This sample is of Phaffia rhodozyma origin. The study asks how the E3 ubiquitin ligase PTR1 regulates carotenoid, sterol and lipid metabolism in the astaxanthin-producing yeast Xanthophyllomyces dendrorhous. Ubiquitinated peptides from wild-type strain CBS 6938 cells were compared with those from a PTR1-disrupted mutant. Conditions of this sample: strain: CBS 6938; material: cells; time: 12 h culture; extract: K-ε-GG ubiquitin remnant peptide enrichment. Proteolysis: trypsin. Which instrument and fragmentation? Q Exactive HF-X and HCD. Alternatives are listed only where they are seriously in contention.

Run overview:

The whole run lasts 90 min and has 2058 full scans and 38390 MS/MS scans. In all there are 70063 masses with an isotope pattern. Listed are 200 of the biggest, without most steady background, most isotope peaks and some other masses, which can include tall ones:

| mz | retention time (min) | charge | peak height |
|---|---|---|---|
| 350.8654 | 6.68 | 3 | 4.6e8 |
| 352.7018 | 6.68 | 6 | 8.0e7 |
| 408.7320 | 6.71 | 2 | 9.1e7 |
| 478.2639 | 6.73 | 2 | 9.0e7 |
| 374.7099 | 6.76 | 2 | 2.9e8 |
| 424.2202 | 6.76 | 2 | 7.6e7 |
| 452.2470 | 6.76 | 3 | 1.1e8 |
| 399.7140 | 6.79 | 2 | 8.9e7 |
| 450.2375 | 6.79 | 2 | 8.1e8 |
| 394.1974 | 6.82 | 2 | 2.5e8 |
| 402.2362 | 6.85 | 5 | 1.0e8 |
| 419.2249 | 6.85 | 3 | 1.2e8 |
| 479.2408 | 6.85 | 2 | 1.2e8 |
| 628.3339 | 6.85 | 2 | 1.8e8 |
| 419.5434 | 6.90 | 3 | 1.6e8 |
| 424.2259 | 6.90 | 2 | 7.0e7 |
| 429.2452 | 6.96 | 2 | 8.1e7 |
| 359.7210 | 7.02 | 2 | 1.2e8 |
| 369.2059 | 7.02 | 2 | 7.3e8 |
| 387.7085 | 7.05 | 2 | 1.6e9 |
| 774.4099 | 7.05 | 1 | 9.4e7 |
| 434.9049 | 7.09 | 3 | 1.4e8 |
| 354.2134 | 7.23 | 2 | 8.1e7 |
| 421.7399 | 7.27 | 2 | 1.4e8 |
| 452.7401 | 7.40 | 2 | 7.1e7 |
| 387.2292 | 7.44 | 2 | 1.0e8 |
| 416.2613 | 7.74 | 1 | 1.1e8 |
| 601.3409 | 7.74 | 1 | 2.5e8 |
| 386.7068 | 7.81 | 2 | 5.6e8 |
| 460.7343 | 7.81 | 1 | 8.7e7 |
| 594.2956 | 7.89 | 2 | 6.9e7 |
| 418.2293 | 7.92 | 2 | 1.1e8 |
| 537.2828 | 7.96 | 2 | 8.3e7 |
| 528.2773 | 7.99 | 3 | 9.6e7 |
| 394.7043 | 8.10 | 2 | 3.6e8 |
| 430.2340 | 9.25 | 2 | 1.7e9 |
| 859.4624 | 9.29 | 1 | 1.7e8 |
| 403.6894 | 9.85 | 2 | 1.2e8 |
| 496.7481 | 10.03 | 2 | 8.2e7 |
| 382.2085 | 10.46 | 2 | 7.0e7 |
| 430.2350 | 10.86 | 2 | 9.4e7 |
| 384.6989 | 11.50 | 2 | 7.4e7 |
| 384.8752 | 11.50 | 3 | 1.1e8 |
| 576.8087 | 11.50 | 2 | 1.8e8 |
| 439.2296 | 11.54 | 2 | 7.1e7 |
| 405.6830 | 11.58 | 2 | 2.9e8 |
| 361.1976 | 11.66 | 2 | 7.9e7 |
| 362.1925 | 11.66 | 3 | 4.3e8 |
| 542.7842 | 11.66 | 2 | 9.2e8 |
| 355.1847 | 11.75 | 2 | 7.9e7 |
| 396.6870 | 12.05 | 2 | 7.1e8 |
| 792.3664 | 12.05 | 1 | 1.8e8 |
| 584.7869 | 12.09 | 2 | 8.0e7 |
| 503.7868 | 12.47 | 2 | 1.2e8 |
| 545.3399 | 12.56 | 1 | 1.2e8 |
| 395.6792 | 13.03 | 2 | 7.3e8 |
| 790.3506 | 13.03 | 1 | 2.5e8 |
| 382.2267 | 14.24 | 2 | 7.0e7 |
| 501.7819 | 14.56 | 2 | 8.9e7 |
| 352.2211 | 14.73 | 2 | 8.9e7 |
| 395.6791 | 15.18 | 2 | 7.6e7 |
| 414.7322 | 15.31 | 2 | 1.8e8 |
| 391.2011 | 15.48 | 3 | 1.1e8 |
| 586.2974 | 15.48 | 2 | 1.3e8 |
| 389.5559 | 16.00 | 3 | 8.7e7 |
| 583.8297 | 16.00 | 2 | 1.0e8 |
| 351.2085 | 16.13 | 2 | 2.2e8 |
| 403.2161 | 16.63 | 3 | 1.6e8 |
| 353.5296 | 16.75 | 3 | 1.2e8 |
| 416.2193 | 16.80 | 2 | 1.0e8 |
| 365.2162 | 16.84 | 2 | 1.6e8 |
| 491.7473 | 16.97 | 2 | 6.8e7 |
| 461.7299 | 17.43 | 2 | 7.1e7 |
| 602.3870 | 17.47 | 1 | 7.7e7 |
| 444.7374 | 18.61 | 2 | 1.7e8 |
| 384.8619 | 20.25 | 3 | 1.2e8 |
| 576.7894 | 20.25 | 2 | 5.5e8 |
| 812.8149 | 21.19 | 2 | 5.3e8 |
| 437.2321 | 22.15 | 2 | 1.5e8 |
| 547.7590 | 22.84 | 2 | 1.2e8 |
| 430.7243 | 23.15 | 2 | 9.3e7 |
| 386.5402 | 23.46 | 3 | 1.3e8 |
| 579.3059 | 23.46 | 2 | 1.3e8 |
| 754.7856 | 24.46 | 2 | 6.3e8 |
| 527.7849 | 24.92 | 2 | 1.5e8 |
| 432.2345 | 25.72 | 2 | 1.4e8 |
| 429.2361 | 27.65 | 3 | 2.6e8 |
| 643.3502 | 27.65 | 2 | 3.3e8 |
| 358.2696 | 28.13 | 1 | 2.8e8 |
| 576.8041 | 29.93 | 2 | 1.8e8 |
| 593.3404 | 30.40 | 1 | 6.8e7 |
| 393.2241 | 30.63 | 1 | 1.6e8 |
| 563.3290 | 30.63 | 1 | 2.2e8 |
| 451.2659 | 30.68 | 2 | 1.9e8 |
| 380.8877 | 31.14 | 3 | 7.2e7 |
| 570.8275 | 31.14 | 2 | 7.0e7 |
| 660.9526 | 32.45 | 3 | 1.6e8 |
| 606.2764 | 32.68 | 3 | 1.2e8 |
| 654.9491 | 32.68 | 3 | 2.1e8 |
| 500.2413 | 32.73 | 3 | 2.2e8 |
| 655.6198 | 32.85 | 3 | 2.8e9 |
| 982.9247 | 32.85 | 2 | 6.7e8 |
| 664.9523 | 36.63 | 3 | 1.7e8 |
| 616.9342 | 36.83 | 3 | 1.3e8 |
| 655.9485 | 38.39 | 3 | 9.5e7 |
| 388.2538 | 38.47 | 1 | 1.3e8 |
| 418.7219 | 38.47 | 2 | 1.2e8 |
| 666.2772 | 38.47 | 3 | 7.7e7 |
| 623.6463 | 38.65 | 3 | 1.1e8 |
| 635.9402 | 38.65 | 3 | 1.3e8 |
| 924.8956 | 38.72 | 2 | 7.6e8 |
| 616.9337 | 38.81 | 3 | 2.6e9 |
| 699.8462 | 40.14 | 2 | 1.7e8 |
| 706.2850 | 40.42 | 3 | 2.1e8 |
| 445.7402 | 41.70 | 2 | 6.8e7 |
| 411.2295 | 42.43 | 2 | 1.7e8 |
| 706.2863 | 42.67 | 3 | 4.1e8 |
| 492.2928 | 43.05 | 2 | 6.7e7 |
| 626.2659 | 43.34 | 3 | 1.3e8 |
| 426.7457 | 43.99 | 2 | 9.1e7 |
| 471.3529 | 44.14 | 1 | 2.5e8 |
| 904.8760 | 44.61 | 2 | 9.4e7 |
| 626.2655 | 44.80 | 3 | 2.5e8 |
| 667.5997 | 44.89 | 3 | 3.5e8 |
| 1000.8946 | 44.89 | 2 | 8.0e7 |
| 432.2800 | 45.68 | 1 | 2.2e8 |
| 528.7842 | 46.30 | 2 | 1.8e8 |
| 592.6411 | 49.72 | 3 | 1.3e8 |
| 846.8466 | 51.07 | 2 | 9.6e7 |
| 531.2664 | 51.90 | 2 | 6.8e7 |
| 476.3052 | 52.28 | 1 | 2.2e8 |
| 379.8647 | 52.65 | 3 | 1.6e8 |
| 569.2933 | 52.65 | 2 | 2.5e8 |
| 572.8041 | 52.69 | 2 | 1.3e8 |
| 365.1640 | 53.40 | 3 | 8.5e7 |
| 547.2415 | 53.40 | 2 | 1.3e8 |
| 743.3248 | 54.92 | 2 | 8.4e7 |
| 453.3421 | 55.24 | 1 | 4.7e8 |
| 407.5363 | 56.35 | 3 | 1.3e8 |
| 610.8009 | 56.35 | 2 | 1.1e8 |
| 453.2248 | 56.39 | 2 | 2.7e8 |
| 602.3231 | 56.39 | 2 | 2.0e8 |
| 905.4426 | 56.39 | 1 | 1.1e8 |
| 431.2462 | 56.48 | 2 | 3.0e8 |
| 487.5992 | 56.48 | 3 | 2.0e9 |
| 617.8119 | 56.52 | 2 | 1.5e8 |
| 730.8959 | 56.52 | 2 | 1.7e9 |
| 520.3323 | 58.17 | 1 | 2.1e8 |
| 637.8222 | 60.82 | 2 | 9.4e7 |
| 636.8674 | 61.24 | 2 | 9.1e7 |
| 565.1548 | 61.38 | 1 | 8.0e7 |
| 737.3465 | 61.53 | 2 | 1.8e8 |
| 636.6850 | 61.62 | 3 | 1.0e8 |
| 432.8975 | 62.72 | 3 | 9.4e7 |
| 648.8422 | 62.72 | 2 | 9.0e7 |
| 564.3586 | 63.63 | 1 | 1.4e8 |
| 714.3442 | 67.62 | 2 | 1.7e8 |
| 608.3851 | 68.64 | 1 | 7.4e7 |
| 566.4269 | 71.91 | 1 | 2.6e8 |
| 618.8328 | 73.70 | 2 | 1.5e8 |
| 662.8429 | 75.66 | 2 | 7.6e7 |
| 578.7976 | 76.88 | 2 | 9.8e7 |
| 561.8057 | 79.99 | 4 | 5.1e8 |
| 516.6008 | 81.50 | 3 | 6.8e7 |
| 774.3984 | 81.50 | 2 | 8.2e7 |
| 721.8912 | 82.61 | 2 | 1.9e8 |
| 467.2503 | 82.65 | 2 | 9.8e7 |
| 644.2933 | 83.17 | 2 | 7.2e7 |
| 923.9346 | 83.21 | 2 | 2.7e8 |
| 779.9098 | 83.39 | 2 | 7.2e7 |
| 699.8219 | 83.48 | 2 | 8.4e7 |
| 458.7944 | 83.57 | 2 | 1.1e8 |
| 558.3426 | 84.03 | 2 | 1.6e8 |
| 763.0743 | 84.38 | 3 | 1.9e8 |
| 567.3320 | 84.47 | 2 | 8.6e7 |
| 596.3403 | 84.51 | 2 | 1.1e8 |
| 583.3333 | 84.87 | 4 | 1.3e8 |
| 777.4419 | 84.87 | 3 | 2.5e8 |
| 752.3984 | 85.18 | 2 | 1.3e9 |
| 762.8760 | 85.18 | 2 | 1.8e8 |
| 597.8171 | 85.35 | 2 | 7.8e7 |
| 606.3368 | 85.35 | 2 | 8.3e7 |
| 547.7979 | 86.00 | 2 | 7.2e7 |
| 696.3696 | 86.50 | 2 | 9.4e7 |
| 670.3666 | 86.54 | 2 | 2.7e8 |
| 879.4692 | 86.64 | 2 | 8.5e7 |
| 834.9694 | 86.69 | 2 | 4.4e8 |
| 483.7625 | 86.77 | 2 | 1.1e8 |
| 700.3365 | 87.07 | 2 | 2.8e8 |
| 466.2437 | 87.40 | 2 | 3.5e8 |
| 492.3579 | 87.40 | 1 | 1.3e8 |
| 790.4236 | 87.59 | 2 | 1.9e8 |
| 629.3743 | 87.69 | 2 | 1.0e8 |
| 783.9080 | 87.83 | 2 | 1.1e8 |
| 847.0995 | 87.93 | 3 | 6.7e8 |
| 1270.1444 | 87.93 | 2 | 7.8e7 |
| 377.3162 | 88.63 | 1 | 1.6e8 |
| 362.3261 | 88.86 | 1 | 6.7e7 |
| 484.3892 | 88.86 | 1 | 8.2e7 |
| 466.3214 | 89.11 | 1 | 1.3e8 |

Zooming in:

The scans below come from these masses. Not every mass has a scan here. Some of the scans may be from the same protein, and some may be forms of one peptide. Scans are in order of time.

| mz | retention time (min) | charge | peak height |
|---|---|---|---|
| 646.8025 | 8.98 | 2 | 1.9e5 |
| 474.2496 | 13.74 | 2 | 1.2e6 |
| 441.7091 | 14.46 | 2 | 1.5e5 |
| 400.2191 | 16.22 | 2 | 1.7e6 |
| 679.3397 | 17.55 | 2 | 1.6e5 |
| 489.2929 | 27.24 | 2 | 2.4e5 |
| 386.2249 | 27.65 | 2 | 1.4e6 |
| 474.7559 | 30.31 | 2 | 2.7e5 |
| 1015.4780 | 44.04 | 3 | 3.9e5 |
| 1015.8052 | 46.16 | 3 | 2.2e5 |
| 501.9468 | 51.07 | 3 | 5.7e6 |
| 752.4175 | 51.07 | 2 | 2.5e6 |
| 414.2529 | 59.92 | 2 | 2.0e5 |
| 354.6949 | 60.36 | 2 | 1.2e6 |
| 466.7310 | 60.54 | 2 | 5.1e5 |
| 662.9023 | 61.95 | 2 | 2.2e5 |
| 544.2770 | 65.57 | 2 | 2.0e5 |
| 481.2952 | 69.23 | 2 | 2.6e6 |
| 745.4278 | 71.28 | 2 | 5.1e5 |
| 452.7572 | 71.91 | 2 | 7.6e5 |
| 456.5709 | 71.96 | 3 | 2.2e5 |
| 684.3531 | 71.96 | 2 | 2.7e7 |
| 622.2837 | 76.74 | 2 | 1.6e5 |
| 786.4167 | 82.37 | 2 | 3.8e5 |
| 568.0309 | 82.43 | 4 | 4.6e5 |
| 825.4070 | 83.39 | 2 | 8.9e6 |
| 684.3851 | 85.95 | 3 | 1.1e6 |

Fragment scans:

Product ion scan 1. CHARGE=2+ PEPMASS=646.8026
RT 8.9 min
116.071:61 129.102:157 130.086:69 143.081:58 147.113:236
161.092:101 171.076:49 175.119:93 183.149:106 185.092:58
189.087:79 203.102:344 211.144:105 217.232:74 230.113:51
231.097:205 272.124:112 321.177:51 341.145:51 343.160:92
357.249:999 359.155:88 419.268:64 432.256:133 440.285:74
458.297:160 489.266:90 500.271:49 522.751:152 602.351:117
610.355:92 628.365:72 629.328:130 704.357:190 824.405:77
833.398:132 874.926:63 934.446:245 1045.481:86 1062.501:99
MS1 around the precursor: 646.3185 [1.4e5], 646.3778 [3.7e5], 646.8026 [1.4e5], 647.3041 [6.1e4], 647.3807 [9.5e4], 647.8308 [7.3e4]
Leading candidate: TEQTESQNEVK
Certainty: confident
Peak annotations:
203.102 a2
934.446 y8
147.113 y1
231.097 b2
704.357 y6
129.102 y1-H2O
522.751 y9-H2O^2
833.398 y7
1062.501 y9
343.160 int NEV
489.266 y4
359.155 b3
1045.481 y9-NH3
130.086 y1-NH3
341.145 b3-H2O

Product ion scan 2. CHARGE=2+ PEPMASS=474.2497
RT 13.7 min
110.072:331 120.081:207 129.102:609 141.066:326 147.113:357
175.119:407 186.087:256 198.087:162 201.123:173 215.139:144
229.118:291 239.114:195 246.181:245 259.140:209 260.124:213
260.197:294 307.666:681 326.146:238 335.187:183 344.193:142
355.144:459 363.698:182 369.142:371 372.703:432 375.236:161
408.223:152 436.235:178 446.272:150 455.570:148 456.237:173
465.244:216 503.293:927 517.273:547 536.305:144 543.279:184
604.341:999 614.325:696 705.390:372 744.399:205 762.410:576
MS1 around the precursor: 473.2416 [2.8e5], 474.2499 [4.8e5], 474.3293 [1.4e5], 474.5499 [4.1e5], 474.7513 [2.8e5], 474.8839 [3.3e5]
Leading candidate: GGAGTTGASLR
Certainty: confident
Peak annotations:
604.341 y6
503.293 y5
762.410 y8
372.703 y8-H2O^2
175.119 y1
705.390 y7
186.087 b3
326.146 b5-H2O
465.244 prec-H2O^2
260.124 int GTT
744.399 y8-H2O
201.123 int SL
375.236 y3
408.223 y9-H2O^2
446.272 y4
344.193 y7-H2O^2

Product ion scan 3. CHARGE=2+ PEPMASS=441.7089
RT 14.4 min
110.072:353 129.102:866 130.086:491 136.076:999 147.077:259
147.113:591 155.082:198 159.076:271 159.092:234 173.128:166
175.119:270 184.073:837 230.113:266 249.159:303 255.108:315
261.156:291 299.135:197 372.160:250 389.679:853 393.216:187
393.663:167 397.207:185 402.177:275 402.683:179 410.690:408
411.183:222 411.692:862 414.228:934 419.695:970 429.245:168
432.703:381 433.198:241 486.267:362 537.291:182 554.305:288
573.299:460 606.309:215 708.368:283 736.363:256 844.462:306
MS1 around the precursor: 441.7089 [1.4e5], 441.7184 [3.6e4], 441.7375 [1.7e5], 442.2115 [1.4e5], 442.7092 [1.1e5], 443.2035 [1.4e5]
Leading candidate: not identified

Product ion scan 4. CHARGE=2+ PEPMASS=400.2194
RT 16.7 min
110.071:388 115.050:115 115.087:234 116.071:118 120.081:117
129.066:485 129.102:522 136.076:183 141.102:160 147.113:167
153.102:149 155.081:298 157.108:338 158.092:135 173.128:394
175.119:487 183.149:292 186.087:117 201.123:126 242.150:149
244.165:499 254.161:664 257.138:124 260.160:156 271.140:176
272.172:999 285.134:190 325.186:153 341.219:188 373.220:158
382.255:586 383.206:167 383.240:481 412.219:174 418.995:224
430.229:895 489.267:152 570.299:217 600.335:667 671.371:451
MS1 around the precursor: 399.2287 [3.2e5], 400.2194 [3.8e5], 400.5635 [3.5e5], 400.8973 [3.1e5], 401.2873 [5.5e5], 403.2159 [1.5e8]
Leading candidate: QALNPEK
Certainty: likely
Peak annotations:
600.335 y5
129.102 y1-H2O
671.371 y6
147.113 y1

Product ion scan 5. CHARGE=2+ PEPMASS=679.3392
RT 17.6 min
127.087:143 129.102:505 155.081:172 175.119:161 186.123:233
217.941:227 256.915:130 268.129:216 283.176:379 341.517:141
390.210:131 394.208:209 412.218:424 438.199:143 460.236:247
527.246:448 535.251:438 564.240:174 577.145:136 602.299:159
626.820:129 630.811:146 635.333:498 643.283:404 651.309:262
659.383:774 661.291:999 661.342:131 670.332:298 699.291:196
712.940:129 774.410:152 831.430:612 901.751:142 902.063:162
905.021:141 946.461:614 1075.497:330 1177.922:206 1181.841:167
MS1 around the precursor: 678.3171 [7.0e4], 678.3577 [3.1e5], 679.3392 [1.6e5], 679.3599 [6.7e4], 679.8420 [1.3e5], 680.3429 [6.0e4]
Leading candidate: not identified

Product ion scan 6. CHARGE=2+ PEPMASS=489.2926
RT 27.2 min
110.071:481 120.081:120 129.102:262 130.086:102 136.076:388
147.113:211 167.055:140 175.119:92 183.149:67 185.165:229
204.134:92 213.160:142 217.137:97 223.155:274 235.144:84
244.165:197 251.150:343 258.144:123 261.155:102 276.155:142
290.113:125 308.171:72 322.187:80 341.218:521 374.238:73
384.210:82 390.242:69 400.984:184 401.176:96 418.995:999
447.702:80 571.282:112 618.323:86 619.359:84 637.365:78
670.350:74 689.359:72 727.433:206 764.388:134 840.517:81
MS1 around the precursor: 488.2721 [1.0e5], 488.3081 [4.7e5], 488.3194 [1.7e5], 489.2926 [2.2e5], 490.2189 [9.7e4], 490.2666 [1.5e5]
Leading candidate: HLAITTPPK
Certainty: confident
Peak annotations:
341.218 y3
110.071 imm(H)
251.150 b2
223.155 a2
129.102 y1-H2O
147.113 y1
727.433 y7
244.165 y2
130.086 y1-NH3
619.359 b6-H2O
840.517 y8
322.187 b3
637.365 b6

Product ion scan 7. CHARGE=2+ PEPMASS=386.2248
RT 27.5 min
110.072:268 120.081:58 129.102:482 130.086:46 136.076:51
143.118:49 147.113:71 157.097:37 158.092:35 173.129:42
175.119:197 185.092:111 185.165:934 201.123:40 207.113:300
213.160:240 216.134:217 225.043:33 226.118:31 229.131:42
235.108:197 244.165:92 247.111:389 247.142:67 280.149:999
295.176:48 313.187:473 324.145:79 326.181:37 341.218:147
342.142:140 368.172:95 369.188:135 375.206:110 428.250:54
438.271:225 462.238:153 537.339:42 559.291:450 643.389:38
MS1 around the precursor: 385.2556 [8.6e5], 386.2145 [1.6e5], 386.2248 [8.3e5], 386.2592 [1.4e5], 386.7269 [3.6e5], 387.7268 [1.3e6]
Leading candidate: SFVPPPK
Certainty: probable
Peak annotations:
129.102 y1-H2O
207.113 a2
438.271 y4
235.108 b2
341.218 y3
244.165 y2
147.113 y1
120.081 imm(F)
130.086 y1-NH3
537.339 y5

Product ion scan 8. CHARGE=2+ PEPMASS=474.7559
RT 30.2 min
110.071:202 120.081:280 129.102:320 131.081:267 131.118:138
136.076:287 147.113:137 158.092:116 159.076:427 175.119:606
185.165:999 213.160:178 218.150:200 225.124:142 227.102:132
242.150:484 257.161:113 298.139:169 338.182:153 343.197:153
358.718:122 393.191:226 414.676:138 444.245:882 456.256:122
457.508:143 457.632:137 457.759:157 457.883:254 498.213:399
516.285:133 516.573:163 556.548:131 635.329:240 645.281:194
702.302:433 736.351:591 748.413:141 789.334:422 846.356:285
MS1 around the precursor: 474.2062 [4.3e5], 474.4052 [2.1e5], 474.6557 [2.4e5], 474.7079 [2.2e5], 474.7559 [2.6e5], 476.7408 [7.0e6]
Leading candidate: VIYEPEAK
Certainty: likely
Peak annotations:
185.165 a2
444.245 y4
736.351 y6
129.102 y1-H2O
136.076 imm(Y)
218.150 y2
213.160 b2
298.139 int PEA
147.113 y1
Probable co-eluting peptide: TGSGFC[Carbamidomethyl]YR [z=2] - b2 159.076, y1 175.119, y2 338.182, y3 498.213, y4 645.281, y5 702.302, y6 789.334, y7 846.356

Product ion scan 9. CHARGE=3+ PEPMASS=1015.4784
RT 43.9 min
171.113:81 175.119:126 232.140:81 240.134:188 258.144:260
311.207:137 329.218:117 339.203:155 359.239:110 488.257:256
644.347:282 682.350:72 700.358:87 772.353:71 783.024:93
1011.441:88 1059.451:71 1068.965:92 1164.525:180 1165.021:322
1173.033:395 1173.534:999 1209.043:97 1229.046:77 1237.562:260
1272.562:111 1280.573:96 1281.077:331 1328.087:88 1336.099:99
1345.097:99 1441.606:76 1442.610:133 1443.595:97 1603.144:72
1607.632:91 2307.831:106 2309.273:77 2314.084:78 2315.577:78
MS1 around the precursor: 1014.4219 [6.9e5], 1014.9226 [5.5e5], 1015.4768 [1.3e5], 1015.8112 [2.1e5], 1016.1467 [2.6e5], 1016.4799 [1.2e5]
Leading candidate: LGSVQSGAPLNSNNYNSTNSSNGHGVGAQGR
Certainty: probable
Peak annotations:
1173.534 y23^2 13C
1173.033 y23^2
1165.021 y23-NH3^2 13C
644.347 y7
258.144 b3
488.257 y5
240.134 b3-H2O
1164.525 y23-NH3^2
339.203 b4-H2O
175.119 y1
1336.099 y27-NH3^2
1280.573 y26^2
700.358 b8
171.113 b2
232.140 y2
682.350 b8-H2O
1059.451 y21-NH3^2

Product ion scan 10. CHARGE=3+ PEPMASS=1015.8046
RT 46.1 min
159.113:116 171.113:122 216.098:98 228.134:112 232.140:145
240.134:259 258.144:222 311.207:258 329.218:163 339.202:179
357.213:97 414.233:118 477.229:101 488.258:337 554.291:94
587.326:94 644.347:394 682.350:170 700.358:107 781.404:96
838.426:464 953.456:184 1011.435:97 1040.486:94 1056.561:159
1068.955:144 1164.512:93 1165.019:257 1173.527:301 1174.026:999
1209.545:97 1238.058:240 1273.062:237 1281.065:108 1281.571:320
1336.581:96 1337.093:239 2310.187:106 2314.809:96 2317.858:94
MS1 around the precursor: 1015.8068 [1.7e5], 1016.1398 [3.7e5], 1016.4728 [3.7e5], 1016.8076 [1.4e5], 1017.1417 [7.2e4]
Compared with scan 9, the neutral mass is about 0.98 Da heavier. The peaks in common include scan 9's b2, b3, b8, y2, y5 and y7. Moved by the same mass, divided by the ion's charge: scan 9's y23^2 to 1173.527, y26^2 to 1281.065.
Leading candidate: LGSVQSGAPLNSNNYNSTNSSN[Deamidated]GHGVGAQGR
Certainty: probable
Peak annotations:
838.426 y9
644.347 y7
488.258 y5
1281.571 y26^2 13C
1173.527 y23^2
240.134 b3-H2O
1165.019 y23-NH3^2
1337.093 y27-NH3^2 13C
258.144 b3
953.456 y10
339.202 b4-H2O
682.350 b8-H2O
329.218 a4
232.140 y2
171.113 b2
228.134 int VQ
1281.065 y26^2
700.358 b8
477.229 y10^2
216.098 int QS
1011.435 y20^2
357.213 b4
781.404 y8
1336.581 y27-NH3^2
554.291 b6-H2O
1040.486 y11
587.326 y6
1164.512 y23-H2O^2

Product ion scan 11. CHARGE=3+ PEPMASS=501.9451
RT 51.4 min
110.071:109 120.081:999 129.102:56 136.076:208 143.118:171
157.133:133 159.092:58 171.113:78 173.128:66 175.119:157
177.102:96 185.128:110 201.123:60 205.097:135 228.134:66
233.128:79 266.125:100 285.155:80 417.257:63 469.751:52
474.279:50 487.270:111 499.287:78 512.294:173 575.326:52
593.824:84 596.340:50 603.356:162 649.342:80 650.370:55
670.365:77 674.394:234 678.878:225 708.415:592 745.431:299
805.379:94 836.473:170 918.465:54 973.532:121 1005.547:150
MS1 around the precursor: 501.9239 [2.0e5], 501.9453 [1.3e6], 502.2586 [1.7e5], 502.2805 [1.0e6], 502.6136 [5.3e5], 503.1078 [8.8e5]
Leading candidate: FGLNVHQPVSHLR
Certainty: confident
Peak annotations:
120.081 imm(F)
708.415 y6
678.878 y12^2
512.294 y4
143.118 int GL-CO
836.473 y7
175.119 y1
205.097 b2
973.532 y8
487.270 y8^2
110.071 imm(H)
266.125 int HQ
177.102 a2
593.824 y10^2
285.155 int GLN
171.113 int GL
670.365 y12-NH3^2
228.134 int LN
650.370 y11^2

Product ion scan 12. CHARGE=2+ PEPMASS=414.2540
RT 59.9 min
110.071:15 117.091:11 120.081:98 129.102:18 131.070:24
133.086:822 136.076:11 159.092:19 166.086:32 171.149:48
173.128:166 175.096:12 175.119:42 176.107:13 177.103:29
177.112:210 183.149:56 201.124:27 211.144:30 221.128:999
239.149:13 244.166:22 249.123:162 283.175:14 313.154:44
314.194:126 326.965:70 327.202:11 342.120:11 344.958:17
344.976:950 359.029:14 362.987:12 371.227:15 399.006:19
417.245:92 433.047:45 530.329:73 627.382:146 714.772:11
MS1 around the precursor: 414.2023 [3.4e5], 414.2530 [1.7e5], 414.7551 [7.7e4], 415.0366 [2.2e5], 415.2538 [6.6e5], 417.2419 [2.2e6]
Leading candidate: none found

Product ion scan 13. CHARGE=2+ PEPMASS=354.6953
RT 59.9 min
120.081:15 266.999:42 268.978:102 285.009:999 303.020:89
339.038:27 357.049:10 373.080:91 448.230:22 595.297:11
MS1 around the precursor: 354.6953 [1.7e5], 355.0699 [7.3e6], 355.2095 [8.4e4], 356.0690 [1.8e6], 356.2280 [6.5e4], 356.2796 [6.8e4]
Leading candidate: unknown

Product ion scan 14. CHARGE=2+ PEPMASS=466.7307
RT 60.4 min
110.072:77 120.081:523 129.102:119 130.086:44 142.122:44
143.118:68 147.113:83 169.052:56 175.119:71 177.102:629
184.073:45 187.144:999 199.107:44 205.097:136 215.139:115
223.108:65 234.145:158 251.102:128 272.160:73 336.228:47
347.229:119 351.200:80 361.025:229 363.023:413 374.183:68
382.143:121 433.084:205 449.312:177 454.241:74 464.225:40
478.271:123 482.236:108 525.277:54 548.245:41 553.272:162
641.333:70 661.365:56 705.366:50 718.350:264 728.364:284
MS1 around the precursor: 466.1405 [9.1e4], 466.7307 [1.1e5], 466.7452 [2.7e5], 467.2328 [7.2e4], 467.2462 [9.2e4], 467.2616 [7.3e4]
Leading candidate: GFSYMLSK
Certainty: confident
Peak annotations:
177.102 a2
120.081 imm(F)
728.364 y6
234.145 y2
205.097 b2
478.271 y4
382.143 int SYM
129.102 y1-H2O
347.229 y3
147.113 y1
641.333 y5
130.086 y1-NH3

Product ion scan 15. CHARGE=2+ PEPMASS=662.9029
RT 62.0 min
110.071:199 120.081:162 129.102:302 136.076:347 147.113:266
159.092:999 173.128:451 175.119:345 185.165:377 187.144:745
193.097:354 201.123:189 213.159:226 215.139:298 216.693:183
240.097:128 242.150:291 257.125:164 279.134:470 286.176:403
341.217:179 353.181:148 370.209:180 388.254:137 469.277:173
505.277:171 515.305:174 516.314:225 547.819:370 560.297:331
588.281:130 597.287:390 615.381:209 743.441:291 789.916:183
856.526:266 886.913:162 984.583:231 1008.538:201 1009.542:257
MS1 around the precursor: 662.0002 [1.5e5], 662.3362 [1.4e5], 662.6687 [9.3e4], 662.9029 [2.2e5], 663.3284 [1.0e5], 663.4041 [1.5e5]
Leading candidate: VLQQIQVQLQK
Certainty: confident
Peak annotations:
185.165 a2
129.102 y1-H2O
743.441 y6
856.526 y7
147.113 y1
984.583 y8
213.159 b2
516.314 y4
615.381 y5
370.209 int LQQ
341.217 b3
469.277 b4
388.254 y3

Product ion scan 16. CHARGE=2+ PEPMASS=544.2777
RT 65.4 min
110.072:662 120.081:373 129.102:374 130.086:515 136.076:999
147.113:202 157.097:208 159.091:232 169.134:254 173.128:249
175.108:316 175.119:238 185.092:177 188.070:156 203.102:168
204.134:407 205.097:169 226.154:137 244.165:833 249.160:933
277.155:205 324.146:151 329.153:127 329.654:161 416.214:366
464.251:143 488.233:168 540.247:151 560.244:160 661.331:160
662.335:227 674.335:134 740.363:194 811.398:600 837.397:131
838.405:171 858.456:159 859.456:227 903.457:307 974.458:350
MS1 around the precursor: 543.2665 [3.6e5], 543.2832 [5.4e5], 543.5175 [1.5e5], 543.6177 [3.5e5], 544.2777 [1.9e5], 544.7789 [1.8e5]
Leading candidate: IYAFEGYPK
Certainty: confident
Peak annotations:
136.076 imm(Y)
249.160 a2
244.165 y2
811.398 y7
130.086 y1-NH3
129.102 y1-H2O
120.081 imm(F)
974.458 y8
277.155 b2
147.113 y1
740.363 y6
464.251 y4
226.154 y2-H2O

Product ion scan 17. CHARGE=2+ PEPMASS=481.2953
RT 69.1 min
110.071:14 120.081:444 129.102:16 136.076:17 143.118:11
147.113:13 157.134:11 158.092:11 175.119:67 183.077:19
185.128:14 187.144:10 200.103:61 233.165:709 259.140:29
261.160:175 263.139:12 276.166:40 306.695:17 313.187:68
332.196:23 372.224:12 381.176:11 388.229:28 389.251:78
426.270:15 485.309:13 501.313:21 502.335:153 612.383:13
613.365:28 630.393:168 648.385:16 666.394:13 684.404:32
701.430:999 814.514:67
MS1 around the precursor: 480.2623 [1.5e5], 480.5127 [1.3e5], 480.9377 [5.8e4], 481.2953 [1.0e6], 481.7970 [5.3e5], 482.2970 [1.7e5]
Leading candidate: FIAQLITR
Certainty: confident
Peak annotations:
701.430 y6
233.165 a2
120.081 imm(F)
261.160 b2
630.393 y5
502.335 y4
389.251 y3
313.187 int IAQ
814.514 y7
175.119 y1
200.103 int AQ
276.166 y2
684.404 y6-NH3
259.140 y2-NH3
613.365 y5-NH3
332.196 b3
306.695 y5-H2O^2
426.270 int IAQL
185.128 int IA
485.309 y4-NH3
612.383 y5-H2O
372.224 y3-NH3
158.092 y1-NH3
157.134 int IA-CO

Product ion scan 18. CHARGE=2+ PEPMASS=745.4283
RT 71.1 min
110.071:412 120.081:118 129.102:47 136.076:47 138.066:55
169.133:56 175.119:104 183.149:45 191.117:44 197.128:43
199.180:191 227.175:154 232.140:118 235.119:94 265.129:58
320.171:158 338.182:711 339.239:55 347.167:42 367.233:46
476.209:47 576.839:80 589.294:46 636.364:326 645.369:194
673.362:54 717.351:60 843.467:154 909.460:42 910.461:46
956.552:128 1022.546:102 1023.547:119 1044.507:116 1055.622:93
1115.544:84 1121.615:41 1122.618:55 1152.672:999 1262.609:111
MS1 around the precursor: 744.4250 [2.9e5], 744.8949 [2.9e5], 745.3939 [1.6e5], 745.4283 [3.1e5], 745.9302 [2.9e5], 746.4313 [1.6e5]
Leading candidate: TVHPVLGLLAQGER
Certainty: confident
Peak annotations:
1152.672 y11
338.182 b3
110.071 imm(H)
636.364 y12-H2O^2
645.369 y12^2
199.180 int LL-CO
320.171 b3-H2O
843.467 y8
227.175 int LL
956.552 y9
175.119 y1
235.119 int HP
1055.622 y10
576.839 y11^2
169.133 int PV-CO
673.362 y6
367.233 int PVLG
197.128 int PV

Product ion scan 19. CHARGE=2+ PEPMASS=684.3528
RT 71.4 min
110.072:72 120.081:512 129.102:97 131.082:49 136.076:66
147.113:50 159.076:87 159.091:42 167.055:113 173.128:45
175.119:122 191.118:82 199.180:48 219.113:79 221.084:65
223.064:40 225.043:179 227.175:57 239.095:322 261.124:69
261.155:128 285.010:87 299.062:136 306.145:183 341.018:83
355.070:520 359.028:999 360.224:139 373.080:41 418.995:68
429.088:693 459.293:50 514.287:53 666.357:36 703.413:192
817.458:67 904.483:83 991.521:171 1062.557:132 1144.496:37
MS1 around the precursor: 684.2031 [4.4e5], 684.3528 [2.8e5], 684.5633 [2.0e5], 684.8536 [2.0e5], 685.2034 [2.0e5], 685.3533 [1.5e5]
Leading candidate: SAFASSNPFVVGGK
Certainty: confident
Peak annotations:
120.081 imm(F)
703.413 y7
306.145 b3
991.521 y10
360.224 y4
1062.557 y11
261.155 y3
129.102 y1-H2O
159.076 b2
904.483 y9
817.458 y8
147.113 y1
459.293 y5
131.082 a2

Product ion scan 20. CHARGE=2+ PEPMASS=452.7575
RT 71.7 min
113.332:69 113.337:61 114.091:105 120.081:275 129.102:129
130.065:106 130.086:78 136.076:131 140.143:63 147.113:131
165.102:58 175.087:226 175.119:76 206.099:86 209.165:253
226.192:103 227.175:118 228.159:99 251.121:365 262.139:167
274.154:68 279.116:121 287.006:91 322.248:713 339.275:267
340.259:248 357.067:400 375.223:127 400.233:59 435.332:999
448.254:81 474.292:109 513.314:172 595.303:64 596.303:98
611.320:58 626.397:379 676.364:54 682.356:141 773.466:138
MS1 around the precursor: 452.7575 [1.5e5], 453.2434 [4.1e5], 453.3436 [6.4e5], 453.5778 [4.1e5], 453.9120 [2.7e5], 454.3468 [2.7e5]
Leading candidate: MFLLQPR
Certainty: confident
Peak annotations:
626.397 y5
251.121 a2
120.081 imm(F)
513.314 y4
773.466 y6
279.116 b2
175.119 y1
400.233 y3

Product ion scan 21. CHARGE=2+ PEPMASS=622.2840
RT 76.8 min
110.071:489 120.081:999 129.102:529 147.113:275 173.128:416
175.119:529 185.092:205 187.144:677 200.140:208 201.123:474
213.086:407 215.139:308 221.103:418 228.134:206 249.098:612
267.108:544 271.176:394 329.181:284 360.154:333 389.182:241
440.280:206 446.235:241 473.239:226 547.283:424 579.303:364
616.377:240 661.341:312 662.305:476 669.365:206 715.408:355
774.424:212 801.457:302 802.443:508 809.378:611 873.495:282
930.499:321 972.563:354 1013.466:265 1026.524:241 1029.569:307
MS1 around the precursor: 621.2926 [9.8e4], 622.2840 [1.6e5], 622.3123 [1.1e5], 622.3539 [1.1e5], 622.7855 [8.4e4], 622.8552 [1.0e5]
Leading candidate: ETGFFDSLGDR
Certainty: confident
Peak annotations:
120.081 imm(F)
809.378 y7
175.119 y1
662.305 y6
547.283 y5
213.086 b2-H2O
1013.466 y9

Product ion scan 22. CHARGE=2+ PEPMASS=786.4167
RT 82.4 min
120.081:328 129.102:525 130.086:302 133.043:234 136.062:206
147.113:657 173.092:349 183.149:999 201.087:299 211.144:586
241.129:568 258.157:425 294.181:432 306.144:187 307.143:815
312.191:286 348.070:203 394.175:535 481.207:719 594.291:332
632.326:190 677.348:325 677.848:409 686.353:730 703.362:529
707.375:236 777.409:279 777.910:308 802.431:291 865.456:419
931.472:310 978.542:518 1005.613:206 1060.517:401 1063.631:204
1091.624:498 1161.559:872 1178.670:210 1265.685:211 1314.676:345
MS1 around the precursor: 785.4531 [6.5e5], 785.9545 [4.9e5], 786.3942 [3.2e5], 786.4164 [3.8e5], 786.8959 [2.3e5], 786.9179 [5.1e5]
Leading candidate: TRPFYTVLLSSC[Carbamidomethyl]K
Certainty: confident
Peak annotations:
307.143 y2
481.207 y4
147.113 y1
241.129 b2-NH3
394.175 y3
129.102 y1-H2O
978.542 b8
1091.624 b9
258.157 b2
865.456 b7
1314.676 y11
594.291 y5
120.081 imm(F)
777.910 prec-NH3^2
130.086 y1-NH3
777.409 prec-H2O^2
707.375 y6
133.043 imm(C(cam))
1265.685 b11
1063.631 a9

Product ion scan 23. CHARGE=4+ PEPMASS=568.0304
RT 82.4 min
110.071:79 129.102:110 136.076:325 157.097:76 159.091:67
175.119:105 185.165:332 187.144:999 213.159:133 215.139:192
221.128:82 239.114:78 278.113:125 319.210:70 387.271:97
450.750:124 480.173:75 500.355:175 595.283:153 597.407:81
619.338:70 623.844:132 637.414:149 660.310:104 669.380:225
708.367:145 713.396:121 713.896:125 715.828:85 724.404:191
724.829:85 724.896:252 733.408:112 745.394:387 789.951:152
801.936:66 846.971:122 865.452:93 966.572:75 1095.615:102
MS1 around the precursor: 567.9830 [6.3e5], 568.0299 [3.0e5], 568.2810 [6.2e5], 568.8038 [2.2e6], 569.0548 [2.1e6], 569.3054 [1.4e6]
Leading candidate: THLQDLIESTAHTHYEAFR
Certainty: probable
Peak annotations:
136.076 imm(Y)
595.283 b5
708.367 b6
175.119 y1
660.310 y11^2
724.829 y12^2
715.828 y12-H2O^2
110.071 imm(H)
239.114 b2

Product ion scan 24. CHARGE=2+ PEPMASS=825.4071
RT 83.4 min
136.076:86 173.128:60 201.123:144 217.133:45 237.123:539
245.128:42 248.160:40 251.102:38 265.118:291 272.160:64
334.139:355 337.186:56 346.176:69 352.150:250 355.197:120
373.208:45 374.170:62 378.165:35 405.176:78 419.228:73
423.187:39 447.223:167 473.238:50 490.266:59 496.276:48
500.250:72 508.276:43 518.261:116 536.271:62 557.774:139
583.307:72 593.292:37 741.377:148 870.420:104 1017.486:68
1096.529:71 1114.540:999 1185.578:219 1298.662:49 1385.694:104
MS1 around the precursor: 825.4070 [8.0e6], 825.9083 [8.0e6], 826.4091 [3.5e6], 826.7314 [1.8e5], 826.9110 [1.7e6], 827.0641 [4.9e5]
Leading candidate: TYSLAPFEGTSTFTK
Certainty: confident
Peak annotations:
1114.540 y10
237.123 a2
334.139 b3-H2O
265.118 b2
352.150 b3
1185.578 y11
447.223 b4-H2O
741.377 y7
201.123 int SL
557.774 y10^2
518.261 b5-H2O
1385.694 y13
870.420 y8
136.076 imm(Y)
583.307 y5
1096.529 y10-H2O
1017.486 y9
272.160 int SLA
536.271 b5
374.170 int PFE
173.128 int SL-CO
1298.662 y12
496.276 y4
217.133 int PF-CO
508.276 a5
245.128 int PF
248.160 y2
251.102 int YS
593.292 y11^2

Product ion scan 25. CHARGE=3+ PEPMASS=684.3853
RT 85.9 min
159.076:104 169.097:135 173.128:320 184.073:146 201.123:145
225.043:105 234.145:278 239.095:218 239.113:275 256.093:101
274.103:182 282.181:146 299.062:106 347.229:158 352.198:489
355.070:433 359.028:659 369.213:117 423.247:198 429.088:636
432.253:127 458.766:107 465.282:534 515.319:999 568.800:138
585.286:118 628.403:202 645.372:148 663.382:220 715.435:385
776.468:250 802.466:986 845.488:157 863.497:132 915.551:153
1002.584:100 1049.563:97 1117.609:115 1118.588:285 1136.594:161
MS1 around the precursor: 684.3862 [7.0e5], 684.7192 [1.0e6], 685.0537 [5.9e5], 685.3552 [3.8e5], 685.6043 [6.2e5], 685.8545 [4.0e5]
Leading candidate: THLLPTLSADSLSSLPALSK
Certainty: confident
Peak annotations:
515.319 y5
802.466 y8
465.282 b4
352.198 b3
715.435 y7
1118.588 b11-H2O
234.145 y2
239.113 b2
776.468 b7
663.382 b6
628.403 y6
423.247 b8-H2O^2
274.103 int SAD
1136.594 b11
347.229 y3
845.488 b8-H2O
915.551 y9
645.372 b6-H2O
282.181 int LPA
201.123 y4-NH3^2
568.800 b11^2
169.097 int PA
863.497 b8
432.253 b8^2
585.286 int PTLSAD
369.213 int SLPA
1117.609 y11
458.766 b9-H2O^2
159.076 int SA
256.093 int SAD-H2O
1002.584 y10
1049.563 b10

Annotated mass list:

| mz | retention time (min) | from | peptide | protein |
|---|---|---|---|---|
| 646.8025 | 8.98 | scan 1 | TEQTESQNEVK | Ran-binding protein RANBP1 and related RanBD domain proteins (A0A0F7SS73) |
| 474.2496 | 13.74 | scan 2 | GGAGTTGASLR | sterol 3beta-glucosyltransferase (A0A0F7SRU7) |
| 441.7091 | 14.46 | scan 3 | unassigned | - |
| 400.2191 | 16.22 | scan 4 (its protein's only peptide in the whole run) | QALNPEK (uncertain) | Checkpoint 9-1-1 complex, RAD9 component (A0A0F7SVT3), if the peptide is right (rests on one peptide) |
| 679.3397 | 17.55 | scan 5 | unassigned | - |
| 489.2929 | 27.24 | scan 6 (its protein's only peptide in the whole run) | HLAITTPPK | F-box domain (A0A0F7SMJ0) (rests on one peptide) |
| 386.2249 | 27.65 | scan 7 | SFVPPPK | Ran-binding protein RANBP1 and related RanBD domain proteins (A0A0F7SS73) |
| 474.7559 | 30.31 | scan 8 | VIYEPEAK (uncertain) | Ribosome maturation protein SBDS, N-terminal (A0A0F7SKA2), if the peptide is right |
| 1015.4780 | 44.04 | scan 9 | LGSVQSGAPLNSNNYNSTNSSNGHGVGAQGR | Ribosome maturation protein SBDS, N-terminal (A0A0F7SKA2) |
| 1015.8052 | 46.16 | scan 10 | LGSVQSGAPLNSNNYNSTNSSN[Deamidated]GHGVGAQGR | Ribosome maturation protein SBDS, N-terminal (A0A0F7SKA2) |
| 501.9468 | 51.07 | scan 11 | FGLNVHQPVSHLR | Thiaminase-2/PQQC (A0A0F7SLL6) |
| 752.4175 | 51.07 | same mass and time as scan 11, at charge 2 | FGLNVHQPVSHLR | Thiaminase-2/PQQC (A0A0F7SLL6) |
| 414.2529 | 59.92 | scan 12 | unassigned | - |
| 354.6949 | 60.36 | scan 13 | unassigned | - |
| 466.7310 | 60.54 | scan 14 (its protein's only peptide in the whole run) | GFSYMLSK | Mitochondrial processing peptidase, alpha subunit (A0A0F7SSW7) (rests on one peptide) |
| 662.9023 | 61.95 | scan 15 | VLQQIQVQLQK | Prefoldin beta-like (A0A0F7SNH9) |
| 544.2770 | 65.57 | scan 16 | IYAFEGYPK | Thiaminase-2/PQQC (A0A0F7SLL6) |
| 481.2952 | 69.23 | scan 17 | FIAQLITR | Thiaminase-2/PQQC (A0A0F7SLL6) |
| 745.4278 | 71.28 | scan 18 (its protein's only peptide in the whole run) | TVHPVLGLLAQGER | Cap1-related protein (A0A0F7SNA2) (rests on one peptide) |
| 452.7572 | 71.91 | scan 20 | MFLLQPR | Prefoldin beta-like (A0A0F7SNH9) |
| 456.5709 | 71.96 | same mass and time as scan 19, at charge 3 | SAFASSNPFVVGGK | Ran-binding protein RANBP1 and related RanBD domain proteins (A0A0F7SS73) |
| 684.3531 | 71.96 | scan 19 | SAFASSNPFVVGGK | Ran-binding protein RANBP1 and related RanBD domain proteins (A0A0F7SS73) |
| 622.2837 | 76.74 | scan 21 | ETGFFDSLGDR | Thiaminase-2/PQQC (A0A0F7SLL6) |
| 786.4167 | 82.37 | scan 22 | TRPFYTVLLSSC[Carbamidomethyl]K | sterol 3beta-glucosyltransferase (A0A0F7SRU7) |
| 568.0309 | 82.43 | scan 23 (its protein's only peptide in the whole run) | THLQDLIESTAHTHYEAFR | Septin ring protein (A0A0F7SV84) (rests on one peptide) |
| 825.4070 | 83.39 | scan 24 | TYSLAPFEGTSTFTK | Ran-binding protein RANBP1 and related RanBD domain proteins (A0A0F7SS73) |
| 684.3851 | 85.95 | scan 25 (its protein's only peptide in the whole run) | THLLPTLSADSLSSLPALSK | Uncharacterized protein (A0A0F7SEU9) (rests on one peptide) |

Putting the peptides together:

- Scans 1, 7, 19 and 24: 4 peptides of Ran-binding protein RANBP1 and related RanBD domain proteins (A0A0F7SS73, Phaffia rhodozyma). These scans cover residues 241-254, 434-440, 448-462 and 487-497 of its 503 residues.
- Scans 2 and 22: 2 peptides of sterol 3beta-glucosyltransferase (A0A0F7SRU7, Phaffia rhodozyma). These scans cover residues 292-304 and 1076-1086 of its 1196 residues.
- Scans 11, 16, 17 and 21: 4 peptides of Thiaminase-2/PQQC (A0A0F7SLL6, Phaffia rhodozyma). These scans cover residues 47-63 and 88-111 of its 248 residues.
- Scans 15 and 20: 2 peptides of Prefoldin beta-like (A0A0F7SNH9, Phaffia rhodozyma). These scans cover residues 12-22 and 69-75 of its 126 residues.